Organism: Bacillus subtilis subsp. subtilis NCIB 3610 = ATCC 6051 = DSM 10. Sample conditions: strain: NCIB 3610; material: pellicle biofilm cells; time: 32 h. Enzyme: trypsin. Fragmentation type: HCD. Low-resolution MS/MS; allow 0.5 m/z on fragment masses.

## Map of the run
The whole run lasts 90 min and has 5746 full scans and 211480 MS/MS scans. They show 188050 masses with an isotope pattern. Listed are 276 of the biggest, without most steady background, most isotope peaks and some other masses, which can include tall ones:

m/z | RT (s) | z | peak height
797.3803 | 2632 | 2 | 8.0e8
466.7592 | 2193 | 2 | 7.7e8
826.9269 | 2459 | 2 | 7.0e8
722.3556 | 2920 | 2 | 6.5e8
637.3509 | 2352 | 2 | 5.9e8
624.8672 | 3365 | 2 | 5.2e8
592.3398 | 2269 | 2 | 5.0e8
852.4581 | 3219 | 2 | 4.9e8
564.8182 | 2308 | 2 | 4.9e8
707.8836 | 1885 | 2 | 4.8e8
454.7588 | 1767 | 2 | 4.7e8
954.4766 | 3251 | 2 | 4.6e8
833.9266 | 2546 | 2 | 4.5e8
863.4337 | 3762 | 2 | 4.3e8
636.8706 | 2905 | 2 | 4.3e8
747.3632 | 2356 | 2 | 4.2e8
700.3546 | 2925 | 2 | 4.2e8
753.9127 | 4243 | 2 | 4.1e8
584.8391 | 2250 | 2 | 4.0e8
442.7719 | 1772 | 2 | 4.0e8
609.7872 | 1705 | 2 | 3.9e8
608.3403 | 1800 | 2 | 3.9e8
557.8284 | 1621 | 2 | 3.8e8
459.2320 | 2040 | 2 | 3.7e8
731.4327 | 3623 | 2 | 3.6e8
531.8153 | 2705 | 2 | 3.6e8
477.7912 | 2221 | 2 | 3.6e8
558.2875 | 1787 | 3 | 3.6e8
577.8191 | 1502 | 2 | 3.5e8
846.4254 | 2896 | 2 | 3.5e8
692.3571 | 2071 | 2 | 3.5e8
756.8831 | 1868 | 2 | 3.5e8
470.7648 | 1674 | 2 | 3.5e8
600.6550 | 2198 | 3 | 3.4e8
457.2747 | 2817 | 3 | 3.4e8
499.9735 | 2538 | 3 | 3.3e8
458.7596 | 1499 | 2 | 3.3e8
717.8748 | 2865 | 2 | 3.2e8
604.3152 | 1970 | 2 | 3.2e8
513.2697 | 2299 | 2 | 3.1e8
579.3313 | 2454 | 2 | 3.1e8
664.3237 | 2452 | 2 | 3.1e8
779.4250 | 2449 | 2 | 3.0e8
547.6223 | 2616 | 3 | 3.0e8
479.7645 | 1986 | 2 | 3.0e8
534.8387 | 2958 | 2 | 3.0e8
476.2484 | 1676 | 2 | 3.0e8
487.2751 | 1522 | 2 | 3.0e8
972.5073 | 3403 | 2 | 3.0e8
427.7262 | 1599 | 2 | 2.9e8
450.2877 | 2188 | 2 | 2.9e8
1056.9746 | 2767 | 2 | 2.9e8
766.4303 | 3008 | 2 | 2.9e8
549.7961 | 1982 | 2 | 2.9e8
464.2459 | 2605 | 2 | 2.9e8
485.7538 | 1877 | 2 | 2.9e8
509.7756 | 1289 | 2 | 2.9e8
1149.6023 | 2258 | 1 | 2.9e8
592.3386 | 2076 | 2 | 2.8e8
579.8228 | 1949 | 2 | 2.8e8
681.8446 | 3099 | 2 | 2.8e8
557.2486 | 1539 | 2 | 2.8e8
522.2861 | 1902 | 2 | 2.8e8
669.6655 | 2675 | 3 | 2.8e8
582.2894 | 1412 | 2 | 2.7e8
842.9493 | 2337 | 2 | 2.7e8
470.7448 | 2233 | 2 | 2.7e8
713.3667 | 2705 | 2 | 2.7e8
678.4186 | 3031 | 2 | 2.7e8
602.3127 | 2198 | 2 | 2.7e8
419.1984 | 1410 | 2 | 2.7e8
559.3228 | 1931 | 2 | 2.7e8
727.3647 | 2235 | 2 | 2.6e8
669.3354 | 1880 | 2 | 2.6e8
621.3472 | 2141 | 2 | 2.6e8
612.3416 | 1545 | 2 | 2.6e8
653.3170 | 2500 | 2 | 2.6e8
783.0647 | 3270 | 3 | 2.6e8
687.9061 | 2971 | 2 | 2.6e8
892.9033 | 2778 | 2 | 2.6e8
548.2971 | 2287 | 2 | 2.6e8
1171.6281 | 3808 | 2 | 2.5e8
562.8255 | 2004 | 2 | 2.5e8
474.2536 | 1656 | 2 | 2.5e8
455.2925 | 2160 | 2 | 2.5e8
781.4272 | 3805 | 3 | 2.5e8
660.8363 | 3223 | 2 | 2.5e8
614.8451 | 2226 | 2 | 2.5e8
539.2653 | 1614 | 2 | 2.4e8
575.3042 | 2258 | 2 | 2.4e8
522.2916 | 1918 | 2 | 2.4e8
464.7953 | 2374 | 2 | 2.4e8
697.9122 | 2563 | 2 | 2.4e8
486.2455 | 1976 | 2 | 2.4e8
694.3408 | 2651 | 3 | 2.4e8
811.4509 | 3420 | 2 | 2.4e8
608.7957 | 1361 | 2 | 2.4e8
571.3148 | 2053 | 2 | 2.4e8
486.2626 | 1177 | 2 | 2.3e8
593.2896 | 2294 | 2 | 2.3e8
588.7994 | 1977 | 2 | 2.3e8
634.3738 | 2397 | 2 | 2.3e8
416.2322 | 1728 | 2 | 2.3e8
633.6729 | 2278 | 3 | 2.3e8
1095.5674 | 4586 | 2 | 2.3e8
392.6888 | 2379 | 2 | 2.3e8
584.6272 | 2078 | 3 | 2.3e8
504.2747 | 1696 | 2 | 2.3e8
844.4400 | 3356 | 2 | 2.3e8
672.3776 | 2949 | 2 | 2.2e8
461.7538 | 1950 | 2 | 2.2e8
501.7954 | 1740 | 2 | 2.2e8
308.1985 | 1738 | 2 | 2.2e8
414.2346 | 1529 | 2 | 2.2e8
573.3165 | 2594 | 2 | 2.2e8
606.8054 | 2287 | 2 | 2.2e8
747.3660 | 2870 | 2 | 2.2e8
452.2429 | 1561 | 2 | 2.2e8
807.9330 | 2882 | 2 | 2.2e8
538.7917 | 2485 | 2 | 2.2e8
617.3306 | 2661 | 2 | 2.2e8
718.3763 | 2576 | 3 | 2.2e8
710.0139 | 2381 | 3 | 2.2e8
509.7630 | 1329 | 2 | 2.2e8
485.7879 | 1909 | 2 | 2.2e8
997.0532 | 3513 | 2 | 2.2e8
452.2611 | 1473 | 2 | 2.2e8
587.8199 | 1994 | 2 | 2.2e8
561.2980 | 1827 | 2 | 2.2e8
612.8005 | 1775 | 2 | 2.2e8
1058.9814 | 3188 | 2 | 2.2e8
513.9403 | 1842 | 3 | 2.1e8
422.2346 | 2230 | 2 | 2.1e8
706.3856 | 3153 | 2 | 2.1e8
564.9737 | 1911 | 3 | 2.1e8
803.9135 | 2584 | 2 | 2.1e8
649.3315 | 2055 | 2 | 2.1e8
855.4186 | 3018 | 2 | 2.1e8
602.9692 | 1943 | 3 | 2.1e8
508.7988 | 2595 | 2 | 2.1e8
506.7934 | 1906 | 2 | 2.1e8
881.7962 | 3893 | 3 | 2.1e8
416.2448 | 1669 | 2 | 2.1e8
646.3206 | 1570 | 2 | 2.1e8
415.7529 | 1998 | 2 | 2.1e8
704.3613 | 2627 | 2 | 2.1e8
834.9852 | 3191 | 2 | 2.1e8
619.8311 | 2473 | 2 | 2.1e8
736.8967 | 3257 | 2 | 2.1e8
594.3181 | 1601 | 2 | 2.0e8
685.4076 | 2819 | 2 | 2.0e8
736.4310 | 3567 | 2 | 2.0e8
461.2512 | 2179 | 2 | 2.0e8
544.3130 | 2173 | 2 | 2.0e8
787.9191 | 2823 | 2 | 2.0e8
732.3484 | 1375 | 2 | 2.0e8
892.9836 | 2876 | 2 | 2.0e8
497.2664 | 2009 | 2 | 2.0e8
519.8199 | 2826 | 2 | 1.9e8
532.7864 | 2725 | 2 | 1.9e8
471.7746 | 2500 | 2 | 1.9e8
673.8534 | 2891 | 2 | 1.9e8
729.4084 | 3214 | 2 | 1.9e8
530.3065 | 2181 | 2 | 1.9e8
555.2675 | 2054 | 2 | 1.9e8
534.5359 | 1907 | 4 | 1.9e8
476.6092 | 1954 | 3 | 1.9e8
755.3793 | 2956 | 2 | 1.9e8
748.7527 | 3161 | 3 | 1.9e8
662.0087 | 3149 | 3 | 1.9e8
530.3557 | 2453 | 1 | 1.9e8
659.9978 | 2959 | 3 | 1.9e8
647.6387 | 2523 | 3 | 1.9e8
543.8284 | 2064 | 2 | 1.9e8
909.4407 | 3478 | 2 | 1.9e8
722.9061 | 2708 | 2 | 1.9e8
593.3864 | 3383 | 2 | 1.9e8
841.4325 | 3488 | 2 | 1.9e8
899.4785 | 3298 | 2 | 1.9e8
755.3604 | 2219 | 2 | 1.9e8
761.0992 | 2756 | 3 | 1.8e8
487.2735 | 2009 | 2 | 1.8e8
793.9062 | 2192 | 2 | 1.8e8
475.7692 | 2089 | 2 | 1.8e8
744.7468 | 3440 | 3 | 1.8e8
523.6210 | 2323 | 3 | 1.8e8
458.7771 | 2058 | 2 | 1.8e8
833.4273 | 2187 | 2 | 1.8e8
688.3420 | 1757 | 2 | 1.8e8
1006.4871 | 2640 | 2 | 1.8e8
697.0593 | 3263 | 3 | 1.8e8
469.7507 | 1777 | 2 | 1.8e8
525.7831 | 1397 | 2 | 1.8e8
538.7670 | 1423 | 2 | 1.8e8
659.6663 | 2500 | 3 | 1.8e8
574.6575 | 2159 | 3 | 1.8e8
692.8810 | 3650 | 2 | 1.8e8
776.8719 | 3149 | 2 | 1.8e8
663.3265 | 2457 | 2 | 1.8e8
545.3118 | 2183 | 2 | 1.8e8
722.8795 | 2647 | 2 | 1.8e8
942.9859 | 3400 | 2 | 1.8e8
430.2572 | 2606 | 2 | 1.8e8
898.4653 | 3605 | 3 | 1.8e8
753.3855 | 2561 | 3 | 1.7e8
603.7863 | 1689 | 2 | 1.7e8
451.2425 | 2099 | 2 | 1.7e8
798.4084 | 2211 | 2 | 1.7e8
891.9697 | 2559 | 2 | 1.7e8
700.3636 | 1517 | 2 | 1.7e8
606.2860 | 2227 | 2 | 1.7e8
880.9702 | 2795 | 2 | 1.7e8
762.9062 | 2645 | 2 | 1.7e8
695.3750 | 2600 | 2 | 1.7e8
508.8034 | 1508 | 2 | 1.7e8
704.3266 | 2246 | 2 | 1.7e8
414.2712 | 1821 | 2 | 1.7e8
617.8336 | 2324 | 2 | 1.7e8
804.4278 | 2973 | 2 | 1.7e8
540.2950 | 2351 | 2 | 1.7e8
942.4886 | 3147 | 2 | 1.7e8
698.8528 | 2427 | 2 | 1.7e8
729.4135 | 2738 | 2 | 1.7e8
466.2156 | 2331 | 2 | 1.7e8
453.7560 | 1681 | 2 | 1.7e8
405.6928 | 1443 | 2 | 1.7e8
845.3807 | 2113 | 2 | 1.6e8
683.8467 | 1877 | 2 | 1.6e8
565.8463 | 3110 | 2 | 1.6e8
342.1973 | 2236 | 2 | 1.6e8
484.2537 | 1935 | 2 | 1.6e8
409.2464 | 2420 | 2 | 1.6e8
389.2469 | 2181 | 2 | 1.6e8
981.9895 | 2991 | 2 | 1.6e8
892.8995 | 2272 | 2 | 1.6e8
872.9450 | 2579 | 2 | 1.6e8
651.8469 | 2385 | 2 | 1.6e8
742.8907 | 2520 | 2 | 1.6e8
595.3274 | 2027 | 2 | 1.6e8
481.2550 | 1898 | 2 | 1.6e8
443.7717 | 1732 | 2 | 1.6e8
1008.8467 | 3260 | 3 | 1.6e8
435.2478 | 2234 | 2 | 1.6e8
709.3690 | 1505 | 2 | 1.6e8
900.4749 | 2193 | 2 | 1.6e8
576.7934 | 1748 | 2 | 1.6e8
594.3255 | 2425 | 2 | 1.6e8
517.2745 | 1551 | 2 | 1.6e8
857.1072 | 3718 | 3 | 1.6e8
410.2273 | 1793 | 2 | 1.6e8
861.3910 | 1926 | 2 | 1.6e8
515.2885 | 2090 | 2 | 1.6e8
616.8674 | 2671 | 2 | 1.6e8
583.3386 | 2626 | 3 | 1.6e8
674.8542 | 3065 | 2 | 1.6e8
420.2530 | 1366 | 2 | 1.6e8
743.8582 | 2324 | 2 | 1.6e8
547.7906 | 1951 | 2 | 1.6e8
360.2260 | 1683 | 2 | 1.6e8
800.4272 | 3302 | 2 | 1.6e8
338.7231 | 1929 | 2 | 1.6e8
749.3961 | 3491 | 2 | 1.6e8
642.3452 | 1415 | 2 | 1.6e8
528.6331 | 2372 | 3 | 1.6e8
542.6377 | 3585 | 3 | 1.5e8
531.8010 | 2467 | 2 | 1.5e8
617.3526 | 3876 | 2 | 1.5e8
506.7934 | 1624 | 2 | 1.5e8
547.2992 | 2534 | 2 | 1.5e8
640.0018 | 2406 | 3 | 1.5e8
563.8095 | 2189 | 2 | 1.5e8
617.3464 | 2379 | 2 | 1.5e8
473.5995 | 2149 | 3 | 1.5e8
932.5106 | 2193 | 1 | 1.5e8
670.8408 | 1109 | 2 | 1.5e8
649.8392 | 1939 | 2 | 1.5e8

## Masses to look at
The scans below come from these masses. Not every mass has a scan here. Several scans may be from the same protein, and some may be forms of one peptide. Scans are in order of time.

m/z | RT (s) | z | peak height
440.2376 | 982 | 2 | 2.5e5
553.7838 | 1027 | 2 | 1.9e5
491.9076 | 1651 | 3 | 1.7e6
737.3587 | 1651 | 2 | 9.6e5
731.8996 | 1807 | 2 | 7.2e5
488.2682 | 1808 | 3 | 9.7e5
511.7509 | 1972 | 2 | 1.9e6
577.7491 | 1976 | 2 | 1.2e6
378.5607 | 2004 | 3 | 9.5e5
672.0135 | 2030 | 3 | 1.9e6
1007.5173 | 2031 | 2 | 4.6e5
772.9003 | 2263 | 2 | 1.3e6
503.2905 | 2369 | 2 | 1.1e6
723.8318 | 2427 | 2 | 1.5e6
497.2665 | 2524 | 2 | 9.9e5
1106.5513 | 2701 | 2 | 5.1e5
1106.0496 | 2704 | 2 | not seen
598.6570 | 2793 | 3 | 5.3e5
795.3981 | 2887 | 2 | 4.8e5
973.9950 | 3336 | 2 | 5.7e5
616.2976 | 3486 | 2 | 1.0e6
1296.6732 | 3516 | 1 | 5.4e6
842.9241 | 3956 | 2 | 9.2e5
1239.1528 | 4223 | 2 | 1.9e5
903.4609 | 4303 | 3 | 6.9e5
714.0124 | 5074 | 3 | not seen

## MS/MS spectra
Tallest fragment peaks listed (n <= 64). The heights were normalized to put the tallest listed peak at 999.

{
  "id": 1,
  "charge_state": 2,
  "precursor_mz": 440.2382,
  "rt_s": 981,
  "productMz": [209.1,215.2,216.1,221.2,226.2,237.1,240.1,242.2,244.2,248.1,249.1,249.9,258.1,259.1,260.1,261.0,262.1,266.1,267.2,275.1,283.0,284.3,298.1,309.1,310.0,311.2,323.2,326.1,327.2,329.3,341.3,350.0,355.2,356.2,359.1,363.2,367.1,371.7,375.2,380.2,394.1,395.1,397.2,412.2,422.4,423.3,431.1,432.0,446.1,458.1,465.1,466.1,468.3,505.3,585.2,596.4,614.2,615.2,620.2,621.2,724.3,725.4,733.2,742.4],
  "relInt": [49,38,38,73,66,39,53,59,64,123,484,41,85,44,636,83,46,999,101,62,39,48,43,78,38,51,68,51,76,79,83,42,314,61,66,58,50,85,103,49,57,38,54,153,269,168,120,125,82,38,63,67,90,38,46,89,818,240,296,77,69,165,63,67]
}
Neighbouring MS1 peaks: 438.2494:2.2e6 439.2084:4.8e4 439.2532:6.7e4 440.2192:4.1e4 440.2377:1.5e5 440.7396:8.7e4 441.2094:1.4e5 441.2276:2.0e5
Peak identities: y2 260.1; y3 375.2; y4 446.1; y6 614.2; y7++ 371.7; b2 266.1; b5 505.3; b6 620.2; b7 733.2; y7-H2O 724.3; y7-NH3 725.4; b2-H2O 248.1; b2-NH3 249.1; prec-H2O++ 431.1; y6 13C 615.2; b6 13C 621.2
Call: HQPAADLK
ID confidence: confident
Source protein: Transcriptional activator RocR (rocR, P38022)

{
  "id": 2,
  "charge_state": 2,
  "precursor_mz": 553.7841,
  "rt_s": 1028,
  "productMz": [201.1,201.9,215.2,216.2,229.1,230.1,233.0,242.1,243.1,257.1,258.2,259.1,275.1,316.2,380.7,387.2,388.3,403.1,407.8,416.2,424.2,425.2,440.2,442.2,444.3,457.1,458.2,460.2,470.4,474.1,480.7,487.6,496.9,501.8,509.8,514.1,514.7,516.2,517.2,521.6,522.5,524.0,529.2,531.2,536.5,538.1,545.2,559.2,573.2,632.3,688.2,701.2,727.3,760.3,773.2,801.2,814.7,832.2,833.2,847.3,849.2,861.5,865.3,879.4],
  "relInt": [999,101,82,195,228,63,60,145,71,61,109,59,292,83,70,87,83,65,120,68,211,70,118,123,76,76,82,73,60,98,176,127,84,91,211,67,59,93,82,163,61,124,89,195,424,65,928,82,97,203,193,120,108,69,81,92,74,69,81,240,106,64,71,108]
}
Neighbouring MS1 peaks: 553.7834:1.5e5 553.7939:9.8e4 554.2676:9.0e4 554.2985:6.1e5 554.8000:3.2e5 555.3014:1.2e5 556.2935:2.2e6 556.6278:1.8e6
Peak identities: b2 258.2; b4 458.2; y6-H2O 760.3; b4-H2O 440.2; prec-H2O++ 545.2
Call: QEAEQAFRK
ID confidence: probable
Source protein: Uncharacterized protein YdjG (ydjG, O34434)

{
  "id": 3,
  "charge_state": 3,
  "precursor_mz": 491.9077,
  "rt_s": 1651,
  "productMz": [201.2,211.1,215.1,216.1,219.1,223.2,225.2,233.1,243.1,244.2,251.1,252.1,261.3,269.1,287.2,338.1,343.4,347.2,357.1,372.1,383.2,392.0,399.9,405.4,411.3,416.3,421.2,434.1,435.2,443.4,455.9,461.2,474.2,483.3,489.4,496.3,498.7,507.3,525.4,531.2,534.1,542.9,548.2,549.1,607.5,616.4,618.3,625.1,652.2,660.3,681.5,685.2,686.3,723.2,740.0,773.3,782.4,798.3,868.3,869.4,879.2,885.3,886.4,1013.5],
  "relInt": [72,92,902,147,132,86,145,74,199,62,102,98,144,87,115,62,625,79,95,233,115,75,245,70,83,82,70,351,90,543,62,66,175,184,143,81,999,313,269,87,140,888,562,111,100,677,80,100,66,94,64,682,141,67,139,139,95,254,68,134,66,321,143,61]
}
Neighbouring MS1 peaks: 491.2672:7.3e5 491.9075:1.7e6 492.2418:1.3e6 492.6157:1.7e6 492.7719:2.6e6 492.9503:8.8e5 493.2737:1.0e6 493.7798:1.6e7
Peak identities: y4 434.1; y5 548.2; y6 685.2; y6++ 343.4; y7 798.3; y7++ 399.9; y8 885.3; y8++ 443.4; y9 1013.5; y9++ 507.3; y10++ 542.9; y11++ 616.4; y11+++ 411.3; b2 243.1; b4 461.2; y5-NH3 531.2; y8-NH3 868.3; b3-H2O 372.1; a2 215.1; y4 13C 435.2; y6 13C 686.3; y8 13C 886.4
Call: ELFAQSIHNGSDR
ID confidence: confident
Source protein: Transcriptional activator RocR (rocR, P38022)

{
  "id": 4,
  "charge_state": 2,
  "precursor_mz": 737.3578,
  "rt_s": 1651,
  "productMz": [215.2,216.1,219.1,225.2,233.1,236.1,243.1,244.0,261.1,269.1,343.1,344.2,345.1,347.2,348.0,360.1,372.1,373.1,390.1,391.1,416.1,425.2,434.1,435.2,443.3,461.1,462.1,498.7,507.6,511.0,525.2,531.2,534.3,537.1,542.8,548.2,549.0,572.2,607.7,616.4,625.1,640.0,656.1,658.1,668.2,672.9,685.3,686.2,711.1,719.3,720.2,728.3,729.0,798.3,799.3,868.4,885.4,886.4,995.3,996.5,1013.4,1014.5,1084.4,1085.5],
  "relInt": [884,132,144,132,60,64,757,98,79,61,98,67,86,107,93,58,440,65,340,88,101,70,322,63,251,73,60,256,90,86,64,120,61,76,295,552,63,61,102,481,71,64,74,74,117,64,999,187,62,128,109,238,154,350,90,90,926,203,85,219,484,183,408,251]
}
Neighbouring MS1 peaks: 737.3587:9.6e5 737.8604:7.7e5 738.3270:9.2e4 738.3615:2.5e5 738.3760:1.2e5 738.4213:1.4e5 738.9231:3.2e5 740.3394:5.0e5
The same neutral mass as scan 3, in a different charge state and at about the same time. Recurring here: that scan's y5, y6, y6++, y7, y8, y9, y10++ and y11++.
Peak identities: y4 434.1; y5 548.2; y6 685.3; y6++ 343.1; y7 798.3; y8 885.4; y9 1013.4; y10 1084.4; y10++ 542.8; y11++ 616.4; y12++ 672.9; b2 243.1; b3 390.1; b4 461.1; y3-NH3 360.1; y4-H2O 416.1; y5-NH3 531.2; y8-NH3 868.4; y9-NH3 996.5; b2-H2O 225.2; b3-H2O 372.1; b5-NH3 572.2; b6-H2O 658.1; a2 215.2; y8++ or b4-H2O 443.3; prec-H2O++ 728.3; b3 13C 391.1; y4 13C 435.2; y5 13C 549.0; y6 13C 686.2; y7 13C 799.3; y8 13C 886.4; y9 13C 1014.5; y10 13C 1085.5
Call: ELFAQSIHNGSDR
ID confidence: confident
Source protein: Transcriptional activator RocR (rocR, P38022)

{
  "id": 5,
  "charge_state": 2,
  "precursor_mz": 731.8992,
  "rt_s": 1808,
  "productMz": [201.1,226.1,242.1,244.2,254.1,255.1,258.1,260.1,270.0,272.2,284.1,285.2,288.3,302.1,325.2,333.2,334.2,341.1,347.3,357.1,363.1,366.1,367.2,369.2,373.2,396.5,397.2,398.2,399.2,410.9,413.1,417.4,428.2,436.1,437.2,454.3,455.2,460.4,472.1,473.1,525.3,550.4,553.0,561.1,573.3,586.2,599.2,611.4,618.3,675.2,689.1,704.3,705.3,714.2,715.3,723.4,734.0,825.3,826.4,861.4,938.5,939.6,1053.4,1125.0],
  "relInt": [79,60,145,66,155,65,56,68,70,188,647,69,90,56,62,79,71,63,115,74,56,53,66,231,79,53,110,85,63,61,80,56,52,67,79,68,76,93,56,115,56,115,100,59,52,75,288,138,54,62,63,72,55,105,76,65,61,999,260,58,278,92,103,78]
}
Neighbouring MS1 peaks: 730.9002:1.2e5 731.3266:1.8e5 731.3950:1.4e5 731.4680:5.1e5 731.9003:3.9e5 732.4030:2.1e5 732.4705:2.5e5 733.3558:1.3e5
Peak identities: y2 272.2; y3 373.2; y5 599.2; y7 825.3; y7++ 413.1; y8 938.5; y9 1053.4; y11++ 611.4; b2 242.1; b5 525.3; y2-H2O 254.1; y7 13C 826.4; y8 13C 939.6
Call: IKPADIPEPETPR
ID confidence: confident
Source protein: Transcriptional activator RocR (rocR, P38022)

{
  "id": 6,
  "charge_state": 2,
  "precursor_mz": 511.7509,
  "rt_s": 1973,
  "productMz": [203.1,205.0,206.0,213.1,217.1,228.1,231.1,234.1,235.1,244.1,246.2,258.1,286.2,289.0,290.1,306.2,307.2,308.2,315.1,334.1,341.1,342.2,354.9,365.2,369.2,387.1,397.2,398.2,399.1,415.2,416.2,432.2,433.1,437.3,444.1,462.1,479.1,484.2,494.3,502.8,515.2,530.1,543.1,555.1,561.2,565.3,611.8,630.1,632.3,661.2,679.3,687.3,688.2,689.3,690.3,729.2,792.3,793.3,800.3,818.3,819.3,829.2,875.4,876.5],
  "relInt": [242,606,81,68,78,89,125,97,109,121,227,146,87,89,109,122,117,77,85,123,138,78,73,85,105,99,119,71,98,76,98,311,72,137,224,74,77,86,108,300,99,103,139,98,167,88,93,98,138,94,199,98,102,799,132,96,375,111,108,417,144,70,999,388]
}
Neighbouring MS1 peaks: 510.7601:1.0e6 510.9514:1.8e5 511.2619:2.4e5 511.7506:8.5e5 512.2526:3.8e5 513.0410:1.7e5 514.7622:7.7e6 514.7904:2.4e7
Peak identities: y2 246.2; y3 432.2; y4 561.2; y5 632.3; y6 689.3; y7 818.3; y8 875.4; b2 205.0; b3 334.1; b5 462.1; y3-NH3 415.2; b5-H2O 444.1; a3 306.2; prec-H2O++ 502.8; y3 13C 433.1; y6 13C 690.3; y7 13C 819.3; y8 13C 876.5
Call: FGEGAEWVK
ID confidence: confident
Source protein: Dipicolinate synthase subunit B (dpaB, Q04810)

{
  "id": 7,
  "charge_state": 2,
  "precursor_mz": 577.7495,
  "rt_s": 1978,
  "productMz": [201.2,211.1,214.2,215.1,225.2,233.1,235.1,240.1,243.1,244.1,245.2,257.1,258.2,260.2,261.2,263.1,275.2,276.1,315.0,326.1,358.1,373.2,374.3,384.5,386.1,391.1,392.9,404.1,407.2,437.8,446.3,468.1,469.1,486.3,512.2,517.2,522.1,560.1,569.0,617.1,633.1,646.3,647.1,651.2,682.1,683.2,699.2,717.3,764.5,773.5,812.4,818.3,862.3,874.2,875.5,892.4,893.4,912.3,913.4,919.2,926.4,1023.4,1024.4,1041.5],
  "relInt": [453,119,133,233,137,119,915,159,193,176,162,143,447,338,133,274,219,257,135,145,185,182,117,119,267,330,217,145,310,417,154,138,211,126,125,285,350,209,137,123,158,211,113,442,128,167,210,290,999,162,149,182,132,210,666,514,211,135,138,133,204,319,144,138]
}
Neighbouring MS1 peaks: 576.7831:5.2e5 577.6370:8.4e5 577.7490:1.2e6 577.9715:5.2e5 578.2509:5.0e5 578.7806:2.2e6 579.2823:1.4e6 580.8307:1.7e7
Peak identities: y2 276.1; y3 407.2; y4 522.1; y5 651.2; y5++ 326.1; y6 764.5; y7 892.4; y8 1023.4; y8++ 512.2; b2 263.1; b3 391.1; y2-H2O 258.2; b7-NH3 862.3; a2 235.1; prec-H2O++ 569.0; y7 13C 893.4; y8 13C 1024.4
Call: MMQIEDMEK
ID confidence: confident
Source protein: Transcriptional activator RocR (rocR, P38022)

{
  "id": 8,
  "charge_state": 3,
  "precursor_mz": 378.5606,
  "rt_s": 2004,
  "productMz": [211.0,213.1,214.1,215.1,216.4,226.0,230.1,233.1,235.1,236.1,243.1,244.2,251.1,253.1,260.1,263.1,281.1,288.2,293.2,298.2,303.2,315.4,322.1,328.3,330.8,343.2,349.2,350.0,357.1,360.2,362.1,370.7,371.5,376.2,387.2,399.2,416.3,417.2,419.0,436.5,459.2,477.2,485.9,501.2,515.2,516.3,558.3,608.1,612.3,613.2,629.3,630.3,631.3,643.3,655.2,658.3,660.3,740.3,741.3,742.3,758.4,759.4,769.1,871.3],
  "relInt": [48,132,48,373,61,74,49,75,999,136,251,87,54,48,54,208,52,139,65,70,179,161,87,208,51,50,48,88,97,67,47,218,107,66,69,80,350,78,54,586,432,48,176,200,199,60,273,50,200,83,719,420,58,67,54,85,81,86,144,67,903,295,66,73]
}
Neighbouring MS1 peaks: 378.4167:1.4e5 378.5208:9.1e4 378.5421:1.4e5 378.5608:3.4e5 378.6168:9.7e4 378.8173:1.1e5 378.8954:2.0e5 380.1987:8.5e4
Peak identities: y2 303.2; y3 416.3; y4 515.2; y5 629.3; y5++ 315.4; y6 758.4; y7++ 436.5; y8++ 485.9; b2 263.1; b3 376.2; b4++ 253.1; y3-NH3 399.2; y6-NH3 741.3; y6-H2O++ 370.7; a2 235.1; y3 13C 417.2; y4 13C 516.3; y6-NH3 13C 742.3; y6 13C 759.4
Call: YVIENVLRK
ID confidence: confident
Source protein: Transcriptional activator RocR (rocR, P38022)

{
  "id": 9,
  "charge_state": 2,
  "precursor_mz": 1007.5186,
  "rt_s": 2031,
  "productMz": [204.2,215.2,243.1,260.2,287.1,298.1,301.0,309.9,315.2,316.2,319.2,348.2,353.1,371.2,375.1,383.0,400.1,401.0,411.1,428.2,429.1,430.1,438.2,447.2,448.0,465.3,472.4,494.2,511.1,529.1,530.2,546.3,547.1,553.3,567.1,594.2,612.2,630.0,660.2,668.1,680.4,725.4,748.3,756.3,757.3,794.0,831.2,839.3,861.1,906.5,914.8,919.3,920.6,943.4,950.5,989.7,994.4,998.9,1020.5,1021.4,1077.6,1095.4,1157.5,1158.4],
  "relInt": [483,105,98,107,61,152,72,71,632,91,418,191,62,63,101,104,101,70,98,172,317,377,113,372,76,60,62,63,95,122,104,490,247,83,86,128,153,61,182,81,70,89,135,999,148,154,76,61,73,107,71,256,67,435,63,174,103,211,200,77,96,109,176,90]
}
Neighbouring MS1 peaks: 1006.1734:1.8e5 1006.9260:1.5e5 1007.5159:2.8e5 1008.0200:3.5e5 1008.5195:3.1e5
Peak identities: y2 204.2; y3 319.2; y4 447.2; y5 546.3; y7 756.3; y8 919.3; y9 1020.5; y10 1157.5; y14++ 794.0; y16++ 914.8; b3 315.2; b4 428.2; b5 529.1; b9 994.4; b10 1095.4; y3-H2O 301.0; y4-H2O 429.1; y4-NH3 430.1; b3-NH3 298.1; b4-NH3 411.1; b5-H2O 511.1; b6-H2O 612.2; b7-H2O 725.4; b8-H2O 839.3; a3 287.1; a4 400.1; y7 13C 757.3; y9 13C 1021.4; y10 13C 1158.4
Call: GQEITTINHTYPIVQDGK
ID confidence: confident
Source protein: Transcriptional activator RocR (rocR, P38022)

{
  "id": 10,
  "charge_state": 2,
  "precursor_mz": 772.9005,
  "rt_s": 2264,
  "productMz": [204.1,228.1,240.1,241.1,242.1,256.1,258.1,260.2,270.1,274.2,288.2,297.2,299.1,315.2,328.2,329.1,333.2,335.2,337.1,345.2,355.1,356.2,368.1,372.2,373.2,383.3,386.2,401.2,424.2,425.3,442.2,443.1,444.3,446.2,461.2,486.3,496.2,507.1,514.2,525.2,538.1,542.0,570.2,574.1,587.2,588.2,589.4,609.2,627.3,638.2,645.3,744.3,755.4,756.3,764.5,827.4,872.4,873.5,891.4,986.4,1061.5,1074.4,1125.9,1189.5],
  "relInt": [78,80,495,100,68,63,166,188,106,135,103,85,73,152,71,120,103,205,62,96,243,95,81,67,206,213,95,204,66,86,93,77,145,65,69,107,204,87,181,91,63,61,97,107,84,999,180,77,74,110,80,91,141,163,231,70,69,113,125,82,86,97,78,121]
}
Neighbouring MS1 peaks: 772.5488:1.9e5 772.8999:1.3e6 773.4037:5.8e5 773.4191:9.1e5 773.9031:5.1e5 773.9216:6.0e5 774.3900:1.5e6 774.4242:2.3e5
Peak identities: y2 204.1; y3 333.2; y4 461.2; y5 574.1; b3 372.2; y3-H2O 315.2; y4-NH3 444.3; y6-H2O 627.3; y7-NH3 756.3; b2-NH3 240.1; b3-NH3 355.1; b4-NH3 442.2; y6 or a6 645.3; b7-NH3 or y7-H2O 755.4
Call: QQDSTLVQALQEGK
ID confidence: confident
Source protein: Transcriptional activator RocR (rocR, P38022)

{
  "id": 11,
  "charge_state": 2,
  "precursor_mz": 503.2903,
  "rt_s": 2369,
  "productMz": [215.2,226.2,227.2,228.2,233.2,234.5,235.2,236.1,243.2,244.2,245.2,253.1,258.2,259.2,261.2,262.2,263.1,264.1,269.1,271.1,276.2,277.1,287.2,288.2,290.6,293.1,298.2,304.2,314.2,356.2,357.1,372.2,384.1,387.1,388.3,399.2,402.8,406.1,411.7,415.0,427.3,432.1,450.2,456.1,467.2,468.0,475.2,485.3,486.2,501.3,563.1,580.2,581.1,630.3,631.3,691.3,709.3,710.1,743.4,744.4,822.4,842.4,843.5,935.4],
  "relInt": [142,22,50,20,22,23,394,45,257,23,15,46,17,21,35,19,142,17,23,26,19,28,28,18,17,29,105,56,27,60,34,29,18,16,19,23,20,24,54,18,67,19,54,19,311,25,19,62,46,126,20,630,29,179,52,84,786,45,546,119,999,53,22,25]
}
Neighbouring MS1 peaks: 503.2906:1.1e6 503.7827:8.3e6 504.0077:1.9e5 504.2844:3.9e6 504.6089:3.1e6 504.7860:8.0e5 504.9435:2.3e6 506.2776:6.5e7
Compared with scan 8, this peptide measures about 128.09 Da lighter. Shared peaks include that scan's b2. Shifted by that mass, divided by the ion's charge: that scan's y5 to 501.3 (y4 here), y6 to 630.3 (y5 here), y7++ to 372.2 (y6++ here).
Peak identities: y4 501.3; y5 630.3; y6 743.4; y6++ 372.2; y7 842.4; b2 263.1; y2-NH3 271.1; a2 235.2; y5 13C 631.3; y6 13C 744.4; y7 13C 843.5
Call: YVIENVLR
ID confidence: confident
Source protein: Transcriptional activator RocR (rocR, P38022)

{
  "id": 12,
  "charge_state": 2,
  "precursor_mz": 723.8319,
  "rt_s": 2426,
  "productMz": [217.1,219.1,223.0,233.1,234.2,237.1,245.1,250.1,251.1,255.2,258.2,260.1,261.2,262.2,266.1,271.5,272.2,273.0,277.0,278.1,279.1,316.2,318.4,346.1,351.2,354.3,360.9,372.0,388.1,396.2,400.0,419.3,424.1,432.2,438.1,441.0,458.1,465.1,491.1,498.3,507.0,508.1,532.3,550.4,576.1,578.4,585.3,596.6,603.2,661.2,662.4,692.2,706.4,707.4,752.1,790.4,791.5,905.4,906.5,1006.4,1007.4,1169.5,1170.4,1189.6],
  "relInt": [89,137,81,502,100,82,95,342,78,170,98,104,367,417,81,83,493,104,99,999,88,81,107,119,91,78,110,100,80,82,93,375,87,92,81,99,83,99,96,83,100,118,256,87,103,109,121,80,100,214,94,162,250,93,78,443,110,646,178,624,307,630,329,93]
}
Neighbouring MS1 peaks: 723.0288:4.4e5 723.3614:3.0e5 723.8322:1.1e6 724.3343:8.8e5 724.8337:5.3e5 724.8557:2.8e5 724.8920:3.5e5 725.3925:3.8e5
Peak identities: y2 272.2; y3 419.3; y4 532.3; y5 661.2; y6 790.4; y7 905.4; y8 1006.4; y9 1169.5; y9++ 585.3; b2 278.1; b3 441.0; b2-H2O 260.1; b3-NH3 424.1; a2 250.1; y5 13C 662.4; y6 13C 791.5; y7 13C 906.5; y8 13C 1007.4; y9 13C 1170.4
Call: YNYTDEELFPR
ID confidence: confident
Source protein: Uncharacterized protein YdjG (ydjG, O34434)

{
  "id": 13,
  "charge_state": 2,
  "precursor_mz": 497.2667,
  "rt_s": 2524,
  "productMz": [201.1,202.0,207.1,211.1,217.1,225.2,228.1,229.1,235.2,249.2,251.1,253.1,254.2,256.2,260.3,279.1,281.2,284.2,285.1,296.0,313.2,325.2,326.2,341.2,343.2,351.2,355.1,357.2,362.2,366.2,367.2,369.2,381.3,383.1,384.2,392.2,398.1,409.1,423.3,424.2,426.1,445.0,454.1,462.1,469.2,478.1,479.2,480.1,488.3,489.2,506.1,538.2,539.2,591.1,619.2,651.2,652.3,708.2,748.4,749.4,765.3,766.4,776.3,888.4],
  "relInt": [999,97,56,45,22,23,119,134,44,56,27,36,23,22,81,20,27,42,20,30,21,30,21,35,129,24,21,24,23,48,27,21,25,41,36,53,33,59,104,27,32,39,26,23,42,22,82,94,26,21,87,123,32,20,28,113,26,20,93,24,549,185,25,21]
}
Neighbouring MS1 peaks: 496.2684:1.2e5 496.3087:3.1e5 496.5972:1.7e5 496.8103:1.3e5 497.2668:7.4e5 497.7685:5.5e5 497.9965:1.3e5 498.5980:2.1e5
Peak identities: y2 260.3; y3 423.3; y4 538.2; y5 651.2; y6 765.3; b2 229.1; b3 343.2; y6-NH3 748.4; b2-H2O 211.1; b3-H2O 325.2; a2 201.1; y3 13C 424.2; y4 13C 539.2; y5 13C 652.3; y6-NH3 13C 749.4; y6 13C 766.4
Call: DINLDYLK
ID confidence: confident
Source protein: Uncharacterized protein YdjG (ydjG, O34434)

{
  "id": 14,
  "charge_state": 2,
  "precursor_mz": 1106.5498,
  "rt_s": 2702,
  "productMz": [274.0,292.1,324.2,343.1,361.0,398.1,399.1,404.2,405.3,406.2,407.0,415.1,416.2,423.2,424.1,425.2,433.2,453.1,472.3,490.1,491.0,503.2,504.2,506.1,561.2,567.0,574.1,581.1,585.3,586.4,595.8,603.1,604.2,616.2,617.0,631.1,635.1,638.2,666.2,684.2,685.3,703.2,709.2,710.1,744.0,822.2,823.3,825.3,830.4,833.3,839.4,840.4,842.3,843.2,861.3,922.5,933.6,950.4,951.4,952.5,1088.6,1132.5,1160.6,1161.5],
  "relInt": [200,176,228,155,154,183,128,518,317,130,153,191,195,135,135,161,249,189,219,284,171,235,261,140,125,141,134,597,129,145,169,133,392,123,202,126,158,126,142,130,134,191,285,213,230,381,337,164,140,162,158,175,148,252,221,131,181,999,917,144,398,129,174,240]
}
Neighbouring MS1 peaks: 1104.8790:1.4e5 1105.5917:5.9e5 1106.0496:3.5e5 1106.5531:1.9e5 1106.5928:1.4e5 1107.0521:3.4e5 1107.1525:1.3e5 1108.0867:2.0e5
Peak identities: b4 453.1; b5 581.1; b6 709.2; b7 822.2; b8 950.4; b10 1160.6; a4 425.2
Call: ALMHQQLQPILVENYQGND with an M+1 precursor
ID confidence: confident
Source protein: Dipicolinate synthase subunit B (dpaB, Q04810)

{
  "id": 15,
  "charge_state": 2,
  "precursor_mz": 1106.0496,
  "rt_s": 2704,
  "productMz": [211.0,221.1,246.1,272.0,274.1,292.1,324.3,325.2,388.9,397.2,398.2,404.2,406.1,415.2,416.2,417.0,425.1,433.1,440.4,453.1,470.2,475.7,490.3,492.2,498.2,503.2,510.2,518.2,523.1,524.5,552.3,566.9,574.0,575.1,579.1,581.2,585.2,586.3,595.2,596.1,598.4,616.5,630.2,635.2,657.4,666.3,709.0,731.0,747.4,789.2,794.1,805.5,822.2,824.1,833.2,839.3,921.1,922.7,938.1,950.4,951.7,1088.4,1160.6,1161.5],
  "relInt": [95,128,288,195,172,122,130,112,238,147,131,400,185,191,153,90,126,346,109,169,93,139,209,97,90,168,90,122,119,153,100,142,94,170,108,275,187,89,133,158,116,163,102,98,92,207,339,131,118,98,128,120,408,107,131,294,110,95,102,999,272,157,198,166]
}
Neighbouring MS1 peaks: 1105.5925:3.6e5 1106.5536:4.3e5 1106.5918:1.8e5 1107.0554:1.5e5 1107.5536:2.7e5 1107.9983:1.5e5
Peak identities: y4 433.1; y5 596.1; y7 839.3; b4 453.1; b5 581.2; b8 950.4; b10 1160.6; y5-NH3 579.1; a4 425.1; y7-NH3 or b7 822.2; b10 13C 1161.5
Call: ALMHQQLQPILVENYQGND
ID confidence: confident
Source protein: Dipicolinate synthase subunit B (dpaB, Q04810)

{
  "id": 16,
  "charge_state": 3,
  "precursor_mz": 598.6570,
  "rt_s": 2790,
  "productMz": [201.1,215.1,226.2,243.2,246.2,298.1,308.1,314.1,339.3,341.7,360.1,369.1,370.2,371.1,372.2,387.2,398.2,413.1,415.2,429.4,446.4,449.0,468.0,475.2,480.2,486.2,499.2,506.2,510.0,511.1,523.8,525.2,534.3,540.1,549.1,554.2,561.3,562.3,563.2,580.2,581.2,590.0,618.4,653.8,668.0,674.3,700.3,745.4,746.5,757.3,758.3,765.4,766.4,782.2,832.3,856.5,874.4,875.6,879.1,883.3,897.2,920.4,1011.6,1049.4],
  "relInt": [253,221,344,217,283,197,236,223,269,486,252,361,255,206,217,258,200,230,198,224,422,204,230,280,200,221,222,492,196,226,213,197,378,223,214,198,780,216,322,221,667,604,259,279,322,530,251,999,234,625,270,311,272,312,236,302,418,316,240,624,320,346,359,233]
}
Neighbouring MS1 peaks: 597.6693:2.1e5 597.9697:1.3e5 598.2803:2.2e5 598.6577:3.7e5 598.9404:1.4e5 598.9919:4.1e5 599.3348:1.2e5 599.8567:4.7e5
Peak identities: y2 246.2; y4 446.4; y5 561.3; y6 674.3; y7 745.4; y8 874.4; b4 486.2; b6 700.3; b7 757.3; b8 920.4; b9 1049.4; b9++ 525.2; b5-H2O 581.2; y5 13C 562.3; y7 13C 746.5; b7 13C 758.3
Call: KIEDLTGYEAIDSIVK
ID confidence: confident
Source protein: Dipicolinate synthase subunit B (dpaB, Q04810)

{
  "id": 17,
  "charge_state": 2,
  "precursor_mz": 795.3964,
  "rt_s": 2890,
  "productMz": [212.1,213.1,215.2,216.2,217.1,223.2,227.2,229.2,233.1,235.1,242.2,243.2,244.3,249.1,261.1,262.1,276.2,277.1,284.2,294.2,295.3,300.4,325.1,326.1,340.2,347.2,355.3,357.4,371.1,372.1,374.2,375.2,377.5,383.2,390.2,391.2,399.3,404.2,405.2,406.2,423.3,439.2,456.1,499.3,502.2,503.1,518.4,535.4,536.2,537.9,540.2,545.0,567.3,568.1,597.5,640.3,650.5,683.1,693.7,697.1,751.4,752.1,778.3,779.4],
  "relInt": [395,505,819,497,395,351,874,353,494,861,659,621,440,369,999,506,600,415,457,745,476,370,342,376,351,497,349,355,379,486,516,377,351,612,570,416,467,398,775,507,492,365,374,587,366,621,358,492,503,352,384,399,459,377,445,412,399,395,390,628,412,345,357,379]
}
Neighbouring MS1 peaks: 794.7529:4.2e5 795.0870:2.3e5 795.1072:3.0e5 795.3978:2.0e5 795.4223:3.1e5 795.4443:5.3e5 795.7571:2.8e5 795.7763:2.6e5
Peak identities: y2 276.2; y3 347.2; y7 751.4; a2 235.1
Call: DFQTAYLAGYIAEK
ID confidence: probable
Source protein: Uncharacterized protein YdjG (ydjG, O34434)

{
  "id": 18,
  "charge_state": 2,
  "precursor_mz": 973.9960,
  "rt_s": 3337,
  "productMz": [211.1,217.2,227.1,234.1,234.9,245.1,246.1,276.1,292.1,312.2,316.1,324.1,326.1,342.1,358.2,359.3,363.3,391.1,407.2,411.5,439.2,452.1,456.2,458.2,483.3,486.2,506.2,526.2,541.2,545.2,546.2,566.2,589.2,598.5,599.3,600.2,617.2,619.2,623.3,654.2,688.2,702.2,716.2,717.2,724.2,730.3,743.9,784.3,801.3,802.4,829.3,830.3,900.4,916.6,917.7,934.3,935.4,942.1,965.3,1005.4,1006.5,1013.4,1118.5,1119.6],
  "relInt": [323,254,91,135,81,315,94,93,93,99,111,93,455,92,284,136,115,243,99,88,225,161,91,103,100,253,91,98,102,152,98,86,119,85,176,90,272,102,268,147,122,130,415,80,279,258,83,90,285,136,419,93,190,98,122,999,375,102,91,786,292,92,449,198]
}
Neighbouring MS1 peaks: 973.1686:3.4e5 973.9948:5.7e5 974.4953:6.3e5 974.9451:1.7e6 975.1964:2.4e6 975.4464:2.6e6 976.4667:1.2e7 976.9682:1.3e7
Peak identities: y2 234.1; y4 452.1; y5 566.2; y6 623.3; y7 724.2; y9 934.3; y10 1005.4; y11 1118.5; b2 211.1; b3 324.1; b4 439.2; b5 599.3; b6 730.3; b7 829.3; b9 1013.4; a6 702.2; a7 801.3; b5 13C 600.2; b7 13C 830.3; y9 13C 935.4; y10 13C 1006.5; y11 13C 1119.6
Call: LPLDC(+57.02)MVIAPLTGNSMSK
ID confidence: confident
Source protein: Dipicolinate synthase subunit B (dpaB, Q04810)

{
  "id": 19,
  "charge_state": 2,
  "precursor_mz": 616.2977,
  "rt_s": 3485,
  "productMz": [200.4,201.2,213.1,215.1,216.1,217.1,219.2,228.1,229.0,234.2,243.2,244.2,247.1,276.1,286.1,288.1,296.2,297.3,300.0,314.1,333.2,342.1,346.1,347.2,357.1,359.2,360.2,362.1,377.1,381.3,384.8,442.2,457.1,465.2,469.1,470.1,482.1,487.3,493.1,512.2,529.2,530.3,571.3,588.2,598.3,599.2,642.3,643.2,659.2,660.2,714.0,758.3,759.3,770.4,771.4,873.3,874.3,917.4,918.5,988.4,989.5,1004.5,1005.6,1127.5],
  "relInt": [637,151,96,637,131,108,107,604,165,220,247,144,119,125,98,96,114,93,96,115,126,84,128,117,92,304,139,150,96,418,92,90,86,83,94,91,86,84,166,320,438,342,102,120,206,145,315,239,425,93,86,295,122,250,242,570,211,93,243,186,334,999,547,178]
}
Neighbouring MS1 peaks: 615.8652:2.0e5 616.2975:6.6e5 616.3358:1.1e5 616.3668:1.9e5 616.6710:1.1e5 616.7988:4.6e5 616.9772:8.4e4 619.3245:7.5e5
Peak identities: y2 234.2; y3 381.3; y4 512.2; y5 659.2; y6 758.3; y7 873.3; y8 1004.5; b2 228.1; b3 359.2; y5-NH3 642.3; b3-NH3 342.1; b4-NH3 457.1; y5 13C 660.2; y6 13C 759.3; y7 13C 874.3; y8 13C 1005.6
Call: NLMDVFMFSK
ID confidence: confident
Source protein: Transcriptional activator RocR (rocR, P38022)

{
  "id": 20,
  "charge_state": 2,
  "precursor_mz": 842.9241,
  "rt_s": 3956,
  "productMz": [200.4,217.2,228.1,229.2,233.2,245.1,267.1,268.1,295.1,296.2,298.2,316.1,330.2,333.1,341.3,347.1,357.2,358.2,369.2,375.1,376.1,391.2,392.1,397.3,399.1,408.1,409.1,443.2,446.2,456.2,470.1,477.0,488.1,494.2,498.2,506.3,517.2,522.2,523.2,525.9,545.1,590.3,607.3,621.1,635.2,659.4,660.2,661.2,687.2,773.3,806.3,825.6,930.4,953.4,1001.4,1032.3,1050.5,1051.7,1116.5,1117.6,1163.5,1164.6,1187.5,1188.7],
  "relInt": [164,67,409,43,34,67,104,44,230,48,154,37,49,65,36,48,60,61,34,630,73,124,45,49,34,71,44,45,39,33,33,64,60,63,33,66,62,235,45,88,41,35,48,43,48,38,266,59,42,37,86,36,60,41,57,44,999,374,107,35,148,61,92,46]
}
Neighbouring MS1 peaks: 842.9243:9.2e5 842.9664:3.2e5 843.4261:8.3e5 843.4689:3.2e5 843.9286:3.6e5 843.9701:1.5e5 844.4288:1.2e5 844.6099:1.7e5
Peak identities: y3 391.2; y4 506.3; y5 621.1; y7 806.3; y8 953.4; y9 1050.5; y9++ 525.9; y10 1163.5; b2 228.1; b3 375.1; b4 522.2; b5 635.2; b3-H2O 357.2; b3-NH3 358.2; a3 347.1; a4 494.2; a5 607.3; b3 13C 376.1; y3 13C 392.1; b4 13C 523.2; y9 13C 1051.7; y10 13C 1164.6
Call: NIFFIPFGQDDPFK
ID confidence: confident
Source protein: Dipicolinate synthase subunit B (dpaB, Q04810)

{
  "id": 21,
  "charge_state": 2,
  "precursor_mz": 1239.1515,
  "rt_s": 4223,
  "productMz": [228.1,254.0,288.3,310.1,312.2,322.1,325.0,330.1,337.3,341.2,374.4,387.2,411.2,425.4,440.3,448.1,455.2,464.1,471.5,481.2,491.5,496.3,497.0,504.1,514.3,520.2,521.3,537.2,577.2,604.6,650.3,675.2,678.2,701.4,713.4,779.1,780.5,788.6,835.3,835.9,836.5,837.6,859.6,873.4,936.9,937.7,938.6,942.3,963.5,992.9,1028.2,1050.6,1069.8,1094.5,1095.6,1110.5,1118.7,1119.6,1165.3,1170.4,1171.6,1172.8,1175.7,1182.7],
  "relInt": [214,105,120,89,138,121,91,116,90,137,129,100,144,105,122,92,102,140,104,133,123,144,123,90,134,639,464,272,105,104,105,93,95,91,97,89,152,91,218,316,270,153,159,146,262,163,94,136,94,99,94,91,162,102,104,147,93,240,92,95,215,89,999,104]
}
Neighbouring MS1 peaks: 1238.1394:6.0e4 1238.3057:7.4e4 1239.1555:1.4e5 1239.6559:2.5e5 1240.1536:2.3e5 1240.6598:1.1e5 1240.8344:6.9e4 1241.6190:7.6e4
Peak identities: no ion series assigned
Call: no reliable match

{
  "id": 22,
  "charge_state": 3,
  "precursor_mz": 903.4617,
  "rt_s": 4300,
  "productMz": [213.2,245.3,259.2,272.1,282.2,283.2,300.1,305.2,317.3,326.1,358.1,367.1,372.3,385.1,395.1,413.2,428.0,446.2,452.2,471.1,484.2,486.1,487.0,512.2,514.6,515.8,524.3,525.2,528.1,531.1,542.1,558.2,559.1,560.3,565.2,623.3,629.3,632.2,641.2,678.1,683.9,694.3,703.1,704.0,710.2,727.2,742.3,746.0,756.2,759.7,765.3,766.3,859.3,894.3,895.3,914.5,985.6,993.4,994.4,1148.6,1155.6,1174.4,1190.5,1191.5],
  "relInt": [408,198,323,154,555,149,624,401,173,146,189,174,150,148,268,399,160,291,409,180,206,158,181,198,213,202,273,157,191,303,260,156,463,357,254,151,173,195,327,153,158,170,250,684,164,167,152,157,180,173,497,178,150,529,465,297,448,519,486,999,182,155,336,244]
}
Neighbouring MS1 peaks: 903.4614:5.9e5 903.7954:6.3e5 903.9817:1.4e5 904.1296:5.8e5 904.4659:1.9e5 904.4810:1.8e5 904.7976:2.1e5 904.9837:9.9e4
Peak identities: y3 305.2; y4 452.2; y5 565.2; y6 678.1; y7 765.3; y8 894.3; y9 993.4; b5 446.2; b6 559.1; b12 1190.5; b5-H2O 428.0; b8-H2O 756.2; y7 13C 766.3; b12 13C 1191.5
Call: SGGPFISQNC(+57.02)AALPDSLVESILFGTK
ID confidence: probable
Source protein: Transcriptional activator RocR (rocR, P38022)

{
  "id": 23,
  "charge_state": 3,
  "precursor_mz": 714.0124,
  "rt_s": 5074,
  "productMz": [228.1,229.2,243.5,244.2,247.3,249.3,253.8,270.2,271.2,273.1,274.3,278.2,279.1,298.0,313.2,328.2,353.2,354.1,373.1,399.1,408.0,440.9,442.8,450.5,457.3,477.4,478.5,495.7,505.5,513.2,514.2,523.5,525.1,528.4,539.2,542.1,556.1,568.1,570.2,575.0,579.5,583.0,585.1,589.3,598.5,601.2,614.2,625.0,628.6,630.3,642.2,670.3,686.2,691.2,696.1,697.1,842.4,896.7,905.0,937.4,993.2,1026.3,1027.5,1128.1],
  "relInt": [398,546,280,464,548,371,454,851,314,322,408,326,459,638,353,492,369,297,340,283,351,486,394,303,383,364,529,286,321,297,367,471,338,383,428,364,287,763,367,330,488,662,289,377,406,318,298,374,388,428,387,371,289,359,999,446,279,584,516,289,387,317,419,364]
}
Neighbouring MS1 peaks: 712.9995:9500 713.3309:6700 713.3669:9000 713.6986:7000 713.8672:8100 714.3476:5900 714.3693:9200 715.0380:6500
Peak identities: y17++ 896.7; y19++ 1027.5; b9++ 513.2; b10++ 570.2
Call: SFNLDEVGYLTSSDLHGASK
ID confidence: unlikely
Source protein: Uncharacterized protein (QL281_22060, A0AAQ3IGV5), if the peptide is right

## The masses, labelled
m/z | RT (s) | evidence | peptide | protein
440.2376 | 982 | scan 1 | HQPAADLK | rocR
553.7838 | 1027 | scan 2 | QEAEQAFRK | ydjG
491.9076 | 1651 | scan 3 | ELFAQSIHNGSDR | rocR
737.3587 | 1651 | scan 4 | ELFAQSIHNGSDR | rocR
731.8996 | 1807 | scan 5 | IKPADIPEPETPR | rocR
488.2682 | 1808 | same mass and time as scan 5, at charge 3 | IKPADIPEPETPR | rocR
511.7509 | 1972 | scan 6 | FGEGAEWVK | dpaB
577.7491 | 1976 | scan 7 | MMQIEDMEK | rocR
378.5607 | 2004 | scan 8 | YVIENVLRK | rocR
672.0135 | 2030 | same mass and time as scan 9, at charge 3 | GQEITTINHTYPIVQDGK | rocR
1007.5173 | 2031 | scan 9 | GQEITTINHTYPIVQDGK | rocR
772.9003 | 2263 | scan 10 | QQDSTLVQALQEGK | rocR
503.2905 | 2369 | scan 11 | YVIENVLR | rocR
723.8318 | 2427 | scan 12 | YNYTDEELFPR | ydjG
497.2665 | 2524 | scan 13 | DINLDYLK | ydjG
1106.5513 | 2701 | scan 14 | ALMHQQLQPILVENYQGND with an M+1 precursor | dpaB
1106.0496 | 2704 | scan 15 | ALMHQQLQPILVENYQGND | dpaB
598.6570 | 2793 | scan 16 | KIEDLTGYEAIDSIVK | dpaB
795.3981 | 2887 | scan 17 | DFQTAYLAGYIAEK | ydjG
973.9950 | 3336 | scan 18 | LPLDC(+57.02)MVIAPLTGNSMSK | dpaB
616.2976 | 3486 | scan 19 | NLMDVFMFSK | rocR
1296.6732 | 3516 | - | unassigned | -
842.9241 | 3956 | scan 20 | NIFFIPFGQDDPFK | dpaB
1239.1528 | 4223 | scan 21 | unassigned | -
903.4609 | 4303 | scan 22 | SGGPFISQNC(+57.02)AALPDSLVESILFGTK | rocR
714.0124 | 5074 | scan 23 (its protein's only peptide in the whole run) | SFNLDEVGYLTSSDLHGASK (only a guess) | Uncharacterized protein (A0AAQ3IGV5), if the peptide is right (rests on one peptide)

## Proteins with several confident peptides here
- Scans 1, 3, 4, 5, 7, 8, 9, 10, 11, 19 and 22: 10 peptides of Transcriptional activator RocR (rocR, P38022). These scans cover residues 39-47, 54-77, 91-108, 178-216, 392-412 and 421-429 of its 461 residues.
- Scans 2, 12, 13 and 17: 4 peptides of Uncharacterized protein YdjG (ydjG, O34434). These scans cover residues 104-112, 179-186 and 213-237 of its 341 residues.
- Scans 6, 14, 15, 16, 18 and 20: 5 peptides of Dipicolinate synthase subunit B (dpaB, Q04810). These scans cover residues 52-76, 84-101, 150-163 and 182-200 of its 200 residues.